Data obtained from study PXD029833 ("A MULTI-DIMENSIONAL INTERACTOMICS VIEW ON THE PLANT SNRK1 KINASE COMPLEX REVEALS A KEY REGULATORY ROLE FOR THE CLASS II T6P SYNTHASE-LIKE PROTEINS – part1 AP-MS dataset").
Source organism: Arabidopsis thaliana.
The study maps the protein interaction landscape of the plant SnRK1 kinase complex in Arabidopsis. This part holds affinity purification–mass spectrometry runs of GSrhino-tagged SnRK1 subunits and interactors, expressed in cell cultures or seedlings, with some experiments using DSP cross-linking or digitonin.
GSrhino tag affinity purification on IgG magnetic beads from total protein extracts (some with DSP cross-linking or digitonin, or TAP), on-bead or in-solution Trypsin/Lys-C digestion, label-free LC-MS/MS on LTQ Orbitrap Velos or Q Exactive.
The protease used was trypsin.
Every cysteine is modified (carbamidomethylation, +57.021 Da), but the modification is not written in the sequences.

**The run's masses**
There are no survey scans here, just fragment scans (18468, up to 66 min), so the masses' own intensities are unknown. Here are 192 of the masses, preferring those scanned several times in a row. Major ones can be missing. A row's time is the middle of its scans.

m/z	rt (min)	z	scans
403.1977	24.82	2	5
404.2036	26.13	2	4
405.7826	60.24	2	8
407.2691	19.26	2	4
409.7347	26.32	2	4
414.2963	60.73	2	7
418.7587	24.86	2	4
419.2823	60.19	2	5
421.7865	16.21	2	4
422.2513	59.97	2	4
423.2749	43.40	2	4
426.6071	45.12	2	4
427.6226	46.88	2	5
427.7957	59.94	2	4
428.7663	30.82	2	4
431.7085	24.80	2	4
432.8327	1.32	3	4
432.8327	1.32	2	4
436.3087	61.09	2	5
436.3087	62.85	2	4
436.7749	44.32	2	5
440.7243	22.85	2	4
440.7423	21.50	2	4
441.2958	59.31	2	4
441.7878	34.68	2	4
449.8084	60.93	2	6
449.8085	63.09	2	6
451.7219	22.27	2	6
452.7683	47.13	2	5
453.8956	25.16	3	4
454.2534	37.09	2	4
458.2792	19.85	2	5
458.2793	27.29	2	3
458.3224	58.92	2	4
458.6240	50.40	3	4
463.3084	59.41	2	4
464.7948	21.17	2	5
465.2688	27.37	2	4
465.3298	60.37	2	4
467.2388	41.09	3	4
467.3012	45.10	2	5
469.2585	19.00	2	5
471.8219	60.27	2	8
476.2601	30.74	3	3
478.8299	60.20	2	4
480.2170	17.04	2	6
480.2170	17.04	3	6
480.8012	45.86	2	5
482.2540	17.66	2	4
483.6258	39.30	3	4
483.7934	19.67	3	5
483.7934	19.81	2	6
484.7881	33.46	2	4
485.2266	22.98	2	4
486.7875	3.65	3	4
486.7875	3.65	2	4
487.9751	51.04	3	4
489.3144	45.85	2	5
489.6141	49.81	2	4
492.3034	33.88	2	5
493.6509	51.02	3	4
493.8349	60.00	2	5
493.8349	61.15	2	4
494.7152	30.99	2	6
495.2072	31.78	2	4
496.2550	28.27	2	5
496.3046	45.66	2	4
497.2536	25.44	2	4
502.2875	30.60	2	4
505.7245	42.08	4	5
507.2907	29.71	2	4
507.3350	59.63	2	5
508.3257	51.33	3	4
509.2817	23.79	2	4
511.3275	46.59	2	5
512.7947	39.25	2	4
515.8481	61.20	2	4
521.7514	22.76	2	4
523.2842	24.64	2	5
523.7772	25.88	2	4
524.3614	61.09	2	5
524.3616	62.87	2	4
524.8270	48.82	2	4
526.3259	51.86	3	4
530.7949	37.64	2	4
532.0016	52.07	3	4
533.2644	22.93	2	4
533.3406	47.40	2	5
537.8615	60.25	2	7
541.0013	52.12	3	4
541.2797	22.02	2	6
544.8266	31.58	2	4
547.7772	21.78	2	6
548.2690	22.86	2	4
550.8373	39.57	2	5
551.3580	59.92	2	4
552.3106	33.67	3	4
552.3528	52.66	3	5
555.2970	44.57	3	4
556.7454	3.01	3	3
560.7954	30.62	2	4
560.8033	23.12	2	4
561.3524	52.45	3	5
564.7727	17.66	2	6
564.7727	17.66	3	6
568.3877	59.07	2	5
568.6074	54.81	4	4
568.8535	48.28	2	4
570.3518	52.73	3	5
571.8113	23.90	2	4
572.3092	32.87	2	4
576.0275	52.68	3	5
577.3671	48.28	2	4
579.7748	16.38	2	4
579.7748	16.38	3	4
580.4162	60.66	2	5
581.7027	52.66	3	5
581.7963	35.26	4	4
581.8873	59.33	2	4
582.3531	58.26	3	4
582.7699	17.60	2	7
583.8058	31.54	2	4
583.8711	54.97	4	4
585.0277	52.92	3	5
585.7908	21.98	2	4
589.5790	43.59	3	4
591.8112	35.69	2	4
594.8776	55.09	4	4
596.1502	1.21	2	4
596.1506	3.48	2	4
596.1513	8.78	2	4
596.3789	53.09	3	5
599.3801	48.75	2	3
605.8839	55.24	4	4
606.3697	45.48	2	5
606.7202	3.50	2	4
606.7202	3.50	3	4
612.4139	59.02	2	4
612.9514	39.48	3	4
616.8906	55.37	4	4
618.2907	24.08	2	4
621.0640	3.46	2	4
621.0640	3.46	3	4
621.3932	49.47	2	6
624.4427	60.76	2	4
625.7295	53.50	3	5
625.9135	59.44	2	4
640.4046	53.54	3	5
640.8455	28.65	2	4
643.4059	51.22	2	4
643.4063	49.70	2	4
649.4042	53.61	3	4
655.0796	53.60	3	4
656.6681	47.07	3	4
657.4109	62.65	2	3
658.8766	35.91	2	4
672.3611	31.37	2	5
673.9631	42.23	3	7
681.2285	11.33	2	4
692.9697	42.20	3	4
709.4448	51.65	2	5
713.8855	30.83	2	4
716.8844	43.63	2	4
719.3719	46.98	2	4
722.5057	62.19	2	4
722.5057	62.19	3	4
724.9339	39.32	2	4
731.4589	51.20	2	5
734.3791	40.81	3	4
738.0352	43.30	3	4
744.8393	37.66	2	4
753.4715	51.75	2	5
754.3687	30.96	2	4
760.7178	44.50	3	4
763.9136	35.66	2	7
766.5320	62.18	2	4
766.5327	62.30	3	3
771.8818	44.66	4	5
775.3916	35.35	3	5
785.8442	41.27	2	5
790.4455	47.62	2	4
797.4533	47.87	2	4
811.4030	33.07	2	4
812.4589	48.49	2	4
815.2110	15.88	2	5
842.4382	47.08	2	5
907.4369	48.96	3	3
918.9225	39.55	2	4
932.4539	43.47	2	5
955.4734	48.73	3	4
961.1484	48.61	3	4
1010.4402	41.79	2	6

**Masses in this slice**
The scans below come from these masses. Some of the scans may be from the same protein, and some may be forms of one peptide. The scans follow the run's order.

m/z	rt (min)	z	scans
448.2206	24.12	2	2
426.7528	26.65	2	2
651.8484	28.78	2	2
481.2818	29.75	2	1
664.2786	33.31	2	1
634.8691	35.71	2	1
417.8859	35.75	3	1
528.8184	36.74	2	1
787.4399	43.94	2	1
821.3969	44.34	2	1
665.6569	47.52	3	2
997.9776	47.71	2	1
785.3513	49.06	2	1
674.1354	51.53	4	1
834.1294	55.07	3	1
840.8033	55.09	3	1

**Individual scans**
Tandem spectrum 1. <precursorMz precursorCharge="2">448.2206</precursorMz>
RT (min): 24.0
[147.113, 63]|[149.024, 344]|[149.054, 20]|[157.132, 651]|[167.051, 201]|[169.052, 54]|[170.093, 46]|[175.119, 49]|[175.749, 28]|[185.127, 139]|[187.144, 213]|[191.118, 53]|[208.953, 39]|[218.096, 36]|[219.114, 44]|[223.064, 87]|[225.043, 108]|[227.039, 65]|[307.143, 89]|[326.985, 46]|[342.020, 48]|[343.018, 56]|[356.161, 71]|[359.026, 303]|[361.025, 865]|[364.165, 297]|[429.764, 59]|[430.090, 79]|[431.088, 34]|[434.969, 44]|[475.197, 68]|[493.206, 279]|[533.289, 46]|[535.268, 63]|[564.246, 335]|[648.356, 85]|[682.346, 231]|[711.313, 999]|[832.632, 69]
First choice: AIFAEGCK, 99%
Source protein: Chaperonin CPN60, mitochondrial (CPN60, P29197)
What each peak is: 147.113: y1 +K, 307.143: y2 +C, 364.165: y3 +G, 493.206: y4 +E, 564.246: y5 +A, 711.313: y6 +F, 356.161: y6++, 185.127: b2 +AI, 475.197: y4-H2O, 157.132: a2, 191.118: internal-FA-CO, 219.114: internal-FA

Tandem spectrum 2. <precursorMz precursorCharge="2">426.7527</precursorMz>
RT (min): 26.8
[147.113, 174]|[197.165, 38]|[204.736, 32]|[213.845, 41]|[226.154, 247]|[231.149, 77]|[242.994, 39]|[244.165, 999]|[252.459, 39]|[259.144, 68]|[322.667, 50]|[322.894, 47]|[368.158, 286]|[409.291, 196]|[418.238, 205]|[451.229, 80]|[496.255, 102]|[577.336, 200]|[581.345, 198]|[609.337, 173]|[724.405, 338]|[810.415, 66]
First choice: KFGYIPK, 99%
Source protein: hypothetical protein (AT9943_LOCUS7684, A0A7G2E904)
What each peak is: 147.113: y1 +K, 244.165: y2 +P, 577.336: y5 +GYI, 724.405: y6 +F, 496.255: b4, 609.337: b5 +I, 226.154: y2-H2O, 259.144: b2-NH3, 581.345: a5, 418.238: precursor-NH3++, 368.158: internal-FGY

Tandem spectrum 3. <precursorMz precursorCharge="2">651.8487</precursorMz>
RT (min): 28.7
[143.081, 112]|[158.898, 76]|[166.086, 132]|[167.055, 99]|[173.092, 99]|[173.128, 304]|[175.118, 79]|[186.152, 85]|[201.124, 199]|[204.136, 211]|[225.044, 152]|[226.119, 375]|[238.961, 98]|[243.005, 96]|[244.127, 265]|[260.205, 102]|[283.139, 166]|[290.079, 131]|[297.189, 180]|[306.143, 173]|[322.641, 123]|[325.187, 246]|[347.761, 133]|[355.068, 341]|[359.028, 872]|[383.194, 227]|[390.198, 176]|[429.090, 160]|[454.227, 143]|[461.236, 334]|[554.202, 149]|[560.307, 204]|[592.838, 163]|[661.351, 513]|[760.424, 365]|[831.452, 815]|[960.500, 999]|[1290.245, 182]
First choice: AATVEAVTVAGEGK, 99%
Source protein: DM2 domain-containing protein (At1g31760, A0A178W7A8)
What each peak is: 204.136: y2 +GK, 390.198: y4 +GE, 461.236: y5 +A, 560.307: y6 +V, 661.351: y7 +T, 760.424: y8 +V, 831.452: y9 +A, 960.500: y10 +E, 143.081: b2 +AA, 244.127: b3 +T, 226.119: b3-H2O, 325.187: b4-H2O, 454.227: b5-H2O, 173.092: internal-AT, 173.128: internal-TV-CO, 201.124: internal-TV

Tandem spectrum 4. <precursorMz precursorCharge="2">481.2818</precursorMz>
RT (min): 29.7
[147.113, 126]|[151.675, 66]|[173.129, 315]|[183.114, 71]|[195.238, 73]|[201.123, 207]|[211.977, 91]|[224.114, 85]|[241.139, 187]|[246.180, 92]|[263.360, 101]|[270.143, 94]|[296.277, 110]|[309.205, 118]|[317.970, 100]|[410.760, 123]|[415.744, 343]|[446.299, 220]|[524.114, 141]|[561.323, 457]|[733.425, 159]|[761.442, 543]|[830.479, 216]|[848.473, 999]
First choice: ISSIN(deam)SIVK, 99%
Source protein: Chaperonin CPN60, mitochondrial (CPN60, P29197)
What each peak is: 147.113: y1 +K, 246.180: y2 +V, 446.299: y4 +SI, 561.323: y5 +N(deam), 761.442: y7 +SI, 848.473: y8 +S, 201.123: b2 +IS, 183.114: b2-H2O, 270.143: b3-H2O, 173.129: a2

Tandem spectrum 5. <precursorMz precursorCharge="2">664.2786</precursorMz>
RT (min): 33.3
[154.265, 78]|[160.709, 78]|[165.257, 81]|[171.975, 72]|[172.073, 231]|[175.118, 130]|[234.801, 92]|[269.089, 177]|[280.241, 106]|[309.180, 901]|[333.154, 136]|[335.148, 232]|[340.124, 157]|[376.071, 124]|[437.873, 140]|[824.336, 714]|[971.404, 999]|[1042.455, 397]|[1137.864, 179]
First choice: GNNAFCSLECR, 99%
Source protein: Protein INCREASED RESISTANCE TO MYZUS PERSICAE 1 (IRM1, Q9LV75)
What each peak is: 175.118: y1 +R, 335.148: y2 +C, 824.336: y6, 971.404: y7 +F, 172.073: b2 +GN, 269.089: b3-NH3, 340.124: b4-NH3, 333.154: internal-NAF

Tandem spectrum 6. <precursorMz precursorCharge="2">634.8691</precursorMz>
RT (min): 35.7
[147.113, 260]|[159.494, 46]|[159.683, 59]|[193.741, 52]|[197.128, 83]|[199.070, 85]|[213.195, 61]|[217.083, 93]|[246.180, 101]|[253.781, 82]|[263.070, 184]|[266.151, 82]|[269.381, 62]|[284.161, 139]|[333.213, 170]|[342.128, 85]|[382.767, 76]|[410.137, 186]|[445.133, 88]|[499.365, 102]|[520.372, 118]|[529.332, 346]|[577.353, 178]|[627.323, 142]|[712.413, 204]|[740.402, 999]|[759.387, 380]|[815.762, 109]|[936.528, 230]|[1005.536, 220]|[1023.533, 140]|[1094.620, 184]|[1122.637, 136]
First choice: DRAGNLIPVSVK, 99%
Source protein: Protein groES (At1g23100, Q8LDC9)
What each peak is: 147.113: y1 +K, 246.180: y2 +V, 333.213: y3 +S, 529.332: y5 +PV, 577.353: y11++, 627.323: b6, 740.402: b7 +I, 936.528: b9 +PV, 1122.637: b11 +SV, 1005.536: b10-H2O, 712.413: a7, 197.128: internal-PV, 266.151: internal-PVS-H2O, 284.161: internal-PVS

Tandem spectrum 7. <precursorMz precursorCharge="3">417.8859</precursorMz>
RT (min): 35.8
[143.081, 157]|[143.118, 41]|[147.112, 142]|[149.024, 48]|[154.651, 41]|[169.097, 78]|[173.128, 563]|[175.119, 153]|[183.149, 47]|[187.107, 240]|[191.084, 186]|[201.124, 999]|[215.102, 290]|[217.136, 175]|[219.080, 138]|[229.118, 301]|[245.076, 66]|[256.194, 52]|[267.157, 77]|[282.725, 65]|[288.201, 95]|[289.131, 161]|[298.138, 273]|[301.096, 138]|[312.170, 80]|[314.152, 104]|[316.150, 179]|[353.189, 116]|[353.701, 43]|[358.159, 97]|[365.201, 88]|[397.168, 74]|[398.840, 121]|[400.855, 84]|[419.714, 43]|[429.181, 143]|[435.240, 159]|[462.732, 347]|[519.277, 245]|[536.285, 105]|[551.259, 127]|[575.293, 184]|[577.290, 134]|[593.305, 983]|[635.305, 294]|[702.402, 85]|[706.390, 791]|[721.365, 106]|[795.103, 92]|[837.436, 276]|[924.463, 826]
First choice: VDLSMLGTCKK, 99%
Source protein: Chaperonin CPN60, mitochondrial (CPN60, P29197)
What each peak is: 147.112: y1 +K, 435.240: y3 +CK, 536.285: y4 +T, 593.305: y5 +G, 706.390: y6 +L, 353.701: y6++, 837.436: y7 +M, 924.463: y8 +S, 462.732: y8++, 519.277: y9++ +L, 215.102: b2 +VD, 575.293: y5-H2O, 187.107: a2, 173.128: internal-LS-CO, 191.084: internal-SM-CO, 201.124: internal-LS, 219.080: internal-SM, 229.118: internal-DL, 289.131: internal-CK, 298.138: internal-DLS-H2O, 316.150: internal-DLS

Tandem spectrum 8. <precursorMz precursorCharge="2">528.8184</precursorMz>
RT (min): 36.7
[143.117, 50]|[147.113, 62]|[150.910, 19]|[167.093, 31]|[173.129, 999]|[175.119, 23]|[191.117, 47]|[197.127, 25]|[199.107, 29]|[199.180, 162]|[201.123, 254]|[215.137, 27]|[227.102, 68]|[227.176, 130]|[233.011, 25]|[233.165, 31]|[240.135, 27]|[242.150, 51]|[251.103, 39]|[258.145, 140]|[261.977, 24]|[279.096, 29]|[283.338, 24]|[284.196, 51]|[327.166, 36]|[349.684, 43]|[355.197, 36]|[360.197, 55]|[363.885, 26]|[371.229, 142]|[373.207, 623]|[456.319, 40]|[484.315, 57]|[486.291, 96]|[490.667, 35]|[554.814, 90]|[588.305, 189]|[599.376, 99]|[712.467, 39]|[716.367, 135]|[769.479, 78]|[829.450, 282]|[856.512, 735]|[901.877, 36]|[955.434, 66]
First choice: TVSGILLPEK, 99%
Source protein: Protein groES (At1g23100, Q8LDC9)
What each peak is: 147.113: y1 +K, 373.207: y3 +PE, 486.291: y4 +L, 599.376: y5 +L, 769.479: y7 +GI, 856.512: y8 +S, 201.123: b2 +TV, 258.145: y2-H2O, 355.197: y3-H2O, 327.166: b4-H2O, 173.129: a2, 199.107: internal-PE-CO, 199.180: internal-IL-CO, 227.102: internal-PE, 227.176: internal-IL, 284.196: internal-GIL, 371.229: internal-SGIL

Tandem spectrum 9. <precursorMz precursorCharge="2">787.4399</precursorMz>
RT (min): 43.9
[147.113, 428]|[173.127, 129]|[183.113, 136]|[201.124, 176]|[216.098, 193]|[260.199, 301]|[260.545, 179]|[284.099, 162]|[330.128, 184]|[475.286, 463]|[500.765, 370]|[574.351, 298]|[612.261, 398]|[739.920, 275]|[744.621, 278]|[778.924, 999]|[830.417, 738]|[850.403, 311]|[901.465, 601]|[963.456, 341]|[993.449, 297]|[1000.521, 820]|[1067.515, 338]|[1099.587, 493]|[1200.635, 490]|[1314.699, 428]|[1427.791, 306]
First choice: RGISMAVDAVVTNLK, 99%
Source protein: Chaperonin CPN60, mitochondrial (CPN60, P29197)
What each peak is: 147.113: y1 +K, 260.199: y2 +L, 475.286: y4 +TN, 574.351: y5 +V, 830.417: b8, 901.465: b9 +A, 1000.521: b10 +V, 500.765: b10++, 1099.587: b11 +V, 1200.635: b12 +T, 1314.699: b13 +N, 1427.791: b14 +L, 778.924: precursor-NH3++, 173.127: internal-IS-CO, 183.113: internal-IS-H2O, 201.124: internal-IS, 216.098: internal-TN

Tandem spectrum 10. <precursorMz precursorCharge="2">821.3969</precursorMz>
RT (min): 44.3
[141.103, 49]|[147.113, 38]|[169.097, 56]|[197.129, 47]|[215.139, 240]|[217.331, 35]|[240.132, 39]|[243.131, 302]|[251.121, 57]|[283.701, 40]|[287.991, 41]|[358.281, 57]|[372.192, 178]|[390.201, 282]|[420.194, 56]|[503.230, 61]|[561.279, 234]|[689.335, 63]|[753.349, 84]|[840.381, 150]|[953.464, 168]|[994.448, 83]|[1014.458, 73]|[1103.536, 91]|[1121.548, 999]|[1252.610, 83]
First choice: EIFMPALSSTMTEGK, 99%
Source protein: Dihydrolipoyllysine-residue acetyltransferase component 4 of pyruvate dehydrogenase complex, chloroplastic (LTA2, Q9SQI8) (or a close relative)
What each peak is: 147.113: y1 +K, 753.349: y7, 840.381: y8 +S, 953.464: y9 +L, 1121.548: y11 +PA, 561.279: y11++, 1252.610: y12 +M, 243.131: b2 +EI, 390.201: b3 +F, 689.335: b6 +MPA, 1103.536: y11-H2O, 372.192: b3-H2O, 503.230: b4-H2O, 215.139: a2, 141.103: internal-PA-CO, 169.097: internal-PA

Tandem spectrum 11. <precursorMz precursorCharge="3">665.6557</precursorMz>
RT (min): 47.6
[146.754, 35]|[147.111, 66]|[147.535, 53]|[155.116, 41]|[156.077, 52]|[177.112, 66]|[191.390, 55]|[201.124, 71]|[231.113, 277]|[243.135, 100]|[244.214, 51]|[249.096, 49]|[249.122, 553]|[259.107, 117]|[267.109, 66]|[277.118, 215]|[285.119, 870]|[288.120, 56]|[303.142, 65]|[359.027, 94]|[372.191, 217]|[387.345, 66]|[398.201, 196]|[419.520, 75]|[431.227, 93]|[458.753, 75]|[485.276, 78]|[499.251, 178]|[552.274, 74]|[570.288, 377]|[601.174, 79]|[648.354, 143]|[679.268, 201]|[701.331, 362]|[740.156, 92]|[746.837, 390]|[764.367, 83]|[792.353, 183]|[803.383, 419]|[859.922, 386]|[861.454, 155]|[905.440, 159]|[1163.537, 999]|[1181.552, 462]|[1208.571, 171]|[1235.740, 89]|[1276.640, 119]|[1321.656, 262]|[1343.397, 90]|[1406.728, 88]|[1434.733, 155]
First choice: EFLLYRDEDIMATLHE, 99%
Source protein: Protein groES (At1g23100, Q8LDC9)
What each peak is: 285.119: y2 +HE, 398.201: y3 +L, 499.251: y4 +T, 570.288: y5 +A, 701.331: y6 +M, 746.837: y12++, 803.383: y13++ +L, 859.922: y14++ +L, 277.118: b2 +EF, 1181.552: b9, 267.109: y2-H2O, 552.274: y5-H2O, 259.107: b2-H2O, 372.191: b3-H2O, 485.276: b4-H2O, 1163.537: b9-H2O, 249.122: a2

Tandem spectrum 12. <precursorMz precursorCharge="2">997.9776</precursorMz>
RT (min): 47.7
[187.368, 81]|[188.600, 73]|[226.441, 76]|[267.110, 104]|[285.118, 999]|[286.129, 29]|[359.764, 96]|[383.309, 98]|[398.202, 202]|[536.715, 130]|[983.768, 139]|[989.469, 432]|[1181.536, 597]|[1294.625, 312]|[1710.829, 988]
The same neutral mass as scan 11, at another charge and at about the same time. Recurring here: that scan's b9, y2 and y3.
First choice: EFLLYRDEDIMATLHE, 90%
Source protein: Protein groES (At1g23100, Q8LDC9)
What each peak is: 285.118: y2 +HE, 398.202: y3 +L, 1181.536: b9, 1294.625: b10 +I, 1710.829: b14, 267.110: y2-H2O, 989.469: precursor-NH3++

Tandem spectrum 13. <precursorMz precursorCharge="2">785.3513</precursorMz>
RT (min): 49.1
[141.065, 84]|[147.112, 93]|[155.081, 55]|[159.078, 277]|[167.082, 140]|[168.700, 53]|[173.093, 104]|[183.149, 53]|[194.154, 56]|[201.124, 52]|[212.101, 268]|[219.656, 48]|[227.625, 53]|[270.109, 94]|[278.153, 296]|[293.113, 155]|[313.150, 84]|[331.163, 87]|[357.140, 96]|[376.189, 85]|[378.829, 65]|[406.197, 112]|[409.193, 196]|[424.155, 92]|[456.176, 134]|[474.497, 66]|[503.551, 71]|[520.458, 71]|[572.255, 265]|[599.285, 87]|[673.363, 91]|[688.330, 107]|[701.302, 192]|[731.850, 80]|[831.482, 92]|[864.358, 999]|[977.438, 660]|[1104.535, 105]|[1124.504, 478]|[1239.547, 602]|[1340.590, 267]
First choice: ASATDFLYEYMMK, 99%
Source protein: hypothetical protein (AT9943_LOCUS13719, A0A7G2EXP0)
What each peak is: 147.112: y1 +K, 278.153: y2 +M, 409.193: y3 +M, 572.255: y4 +Y, 701.302: y5 +E, 864.358: y6 +Y, 977.438: y7 +L, 1124.504: y8 +F, 1239.547: y9 +D, 1340.590: y10 +T, 159.078: b2 +AS, 331.163: b4 +AT, 141.065: b2-H2O, 212.101: b3-H2O, 313.150: b4-H2O, 688.330: b7-H2O, 155.081: internal-AT-H2O, 173.093: internal-AT, 293.113: internal-YE, 406.197: internal-LYE, 424.155: internal-EYM, 456.176: internal-YEY

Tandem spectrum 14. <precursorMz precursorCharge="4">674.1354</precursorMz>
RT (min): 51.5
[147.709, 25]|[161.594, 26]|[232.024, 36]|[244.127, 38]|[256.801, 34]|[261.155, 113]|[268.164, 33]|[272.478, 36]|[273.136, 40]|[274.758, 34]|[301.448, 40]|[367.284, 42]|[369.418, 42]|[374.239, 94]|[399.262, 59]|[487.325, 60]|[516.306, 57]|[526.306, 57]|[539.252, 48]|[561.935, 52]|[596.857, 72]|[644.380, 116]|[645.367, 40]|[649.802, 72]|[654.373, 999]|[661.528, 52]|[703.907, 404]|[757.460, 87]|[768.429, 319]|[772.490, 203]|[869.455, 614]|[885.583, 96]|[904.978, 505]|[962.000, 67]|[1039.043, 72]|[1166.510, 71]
First choice: RQRPLLIVSEDVESDALATLILNK, 90%
Source protein: Chaperonin CPN60, mitochondrial (CPN60, P29197)
What each peak is: 261.155: y2 +NK, 374.239: y3 +L, 487.325: y4 +I, 772.490: y7 +ATL, 885.583: y8 +L, 596.857: b10++, 654.373: b11++ +D, 703.907: b12++ +V, 768.429: b13++ +E, 869.455: b15++ +SD, 904.978: b16++ +A, 244.127: y2-NH3, 645.367: b11-H2O++, 1039.043: b19-NH3++

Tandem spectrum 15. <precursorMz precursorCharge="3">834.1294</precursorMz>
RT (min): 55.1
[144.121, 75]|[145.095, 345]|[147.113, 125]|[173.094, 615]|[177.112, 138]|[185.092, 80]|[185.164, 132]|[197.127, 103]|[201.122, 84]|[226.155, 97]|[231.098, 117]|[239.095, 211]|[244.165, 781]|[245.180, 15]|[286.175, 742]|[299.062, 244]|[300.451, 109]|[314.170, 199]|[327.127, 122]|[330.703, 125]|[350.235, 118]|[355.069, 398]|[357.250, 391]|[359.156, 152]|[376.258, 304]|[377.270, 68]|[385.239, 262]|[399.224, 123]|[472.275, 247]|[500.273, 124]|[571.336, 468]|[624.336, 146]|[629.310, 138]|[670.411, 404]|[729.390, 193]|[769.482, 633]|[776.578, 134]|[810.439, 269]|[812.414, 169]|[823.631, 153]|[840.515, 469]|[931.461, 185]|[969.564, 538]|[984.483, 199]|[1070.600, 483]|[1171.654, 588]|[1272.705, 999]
First choice: TALVDAASVSSLLTTTEAVVVDLPK, 99%
Source protein: Chaperonin CPN60, mitochondrial (CPN60, P29197)
What each peak is: 147.113: y1 +K, 244.165: y2 +P, 357.250: y3 +L, 472.275: y4 +D, 571.336: y5 +V, 670.411: y6 +V, 769.482: y7 +V, 840.515: y8 +A, 969.564: y9 +E, 1070.600: y10 +T, 1171.654: y11 +T, 1272.705: y12 +T, 173.094: b2 +TA, 286.175: b3 +L, 385.239: b4 +V, 500.273: b5 +D, 729.390: b8 +AAS, 226.155: y2-H2O, 624.336: b7-H2O, 810.439: b9-H2O, 984.483: b11-H2O, 145.095: a2, 201.122: internal-SL, 231.098: internal-TE, 314.170: internal-VVD, 399.224: internal-ALVD

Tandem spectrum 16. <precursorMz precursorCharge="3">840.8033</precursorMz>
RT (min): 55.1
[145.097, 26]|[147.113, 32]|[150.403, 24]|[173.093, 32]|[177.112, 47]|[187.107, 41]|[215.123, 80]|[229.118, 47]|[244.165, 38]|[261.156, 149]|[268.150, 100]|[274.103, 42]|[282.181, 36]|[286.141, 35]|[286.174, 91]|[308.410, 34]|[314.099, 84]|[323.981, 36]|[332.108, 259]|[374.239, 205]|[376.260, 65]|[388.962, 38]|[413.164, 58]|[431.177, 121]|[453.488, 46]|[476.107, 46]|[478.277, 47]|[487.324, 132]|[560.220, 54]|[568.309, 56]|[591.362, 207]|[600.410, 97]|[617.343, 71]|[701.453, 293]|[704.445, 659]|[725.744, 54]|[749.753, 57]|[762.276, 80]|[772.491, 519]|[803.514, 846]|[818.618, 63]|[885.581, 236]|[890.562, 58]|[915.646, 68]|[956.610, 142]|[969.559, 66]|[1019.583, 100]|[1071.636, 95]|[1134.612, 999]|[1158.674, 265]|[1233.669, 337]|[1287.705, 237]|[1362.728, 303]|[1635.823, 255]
Compared with scan 14, the neutral mass is about 173.12 Da lighter. Recurring here: scan 14's y2, y3, y4, y7 and y8. Shifted by that mass, divided by the ion's charge: scan 14's b12++ to 617.343 (b11++ here).
First choice: (pyro)-QRPLLIVSEDVESDALATLILNK, 99%
Source protein: Chaperonin CPN60, mitochondrial (CPN60, P29197)
What each peak is: 147.113: y1 +K, 261.156: y2 +N, 374.239: y3 +L, 487.324: y4 +I, 244.165: y4++, 600.410: y5 +L, 701.453: y6 +T, 772.491: y7 +A, 885.581: y8 +L, 956.610: y9 +A, 1071.636: y10 +D, 1158.674: y11 +S, 1287.705: y12 +E, 478.277: b4, 591.362: b5 +L, 704.445: b6 +I, 803.514: b7 +V, 1019.583: b9 +SE, 1134.612: b10 +D, 1233.669: b11 +V, 617.343: b11++, 1362.728: b12 +E, 1635.823: b15 +SDA, 145.097: internal-AT-CO, 173.093: internal-AT, 187.107: internal-VS, 229.118: internal-VE, 274.103: internal-SDA, 286.174: internal-LAT, 314.099: internal-SED-H2O, 332.108: internal-SED, 431.177: internal-VSED

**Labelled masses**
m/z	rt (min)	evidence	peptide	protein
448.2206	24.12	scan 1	AIFAEGCK	CPN60
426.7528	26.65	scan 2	KFGYIPK	hypothetical protein (A0A7G2E904)
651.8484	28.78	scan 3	AATVEAVTVAGEGK	DM2 domain-containing protein (A0A178W7A8)
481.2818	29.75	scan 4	ISSIN(deam)SIVK	CPN60
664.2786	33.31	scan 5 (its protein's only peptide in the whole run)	GNNAFCSLECR	IRM1 (rests on one peptide)
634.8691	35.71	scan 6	DRAGNLIPVSVK	Protein groES (Q8LDC9)
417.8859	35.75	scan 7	VDLSMLGTCKK	CPN60
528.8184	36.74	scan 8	TVSGILLPEK	Protein groES (Q8LDC9)
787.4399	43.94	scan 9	RGISMAVDAVVTNLK	CPN60
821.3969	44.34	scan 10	EIFMPALSSTMTEGK	LTA2 (or a close relative)
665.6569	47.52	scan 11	EFLLYRDEDIMATLHE	Protein groES (Q8LDC9)
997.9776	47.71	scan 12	EFLLYRDEDIMATLHE	Protein groES (Q8LDC9)
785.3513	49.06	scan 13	ASATDFLYEYMMK	hypothetical protein (A0A7G2EXP0)
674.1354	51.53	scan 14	RQRPLLIVSEDVESDALATLILNK	CPN60
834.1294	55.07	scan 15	TALVDAASVSSLLTTTEAVVVDLPK	CPN60
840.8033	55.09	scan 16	(pyro)-QRPLLIVSEDVESDALATLILNK	CPN60

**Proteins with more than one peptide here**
- Scans 1, 4, 7, 9, 14, 15 and 16: 7 peptides of Chaperonin CPN60, mitochondrial (CPN60, P29197). These scans cover residues 128-135, 148-162, 257-265, 273-296, 342-352 and 533-557 of its 577 residues.
- Scans 6, 8, 11 and 12: 3 peptides of Protein groES (At1g23100, Q8LDC9). These scans cover residues 23-32, 50-61 and 82-97 of its 97 residues.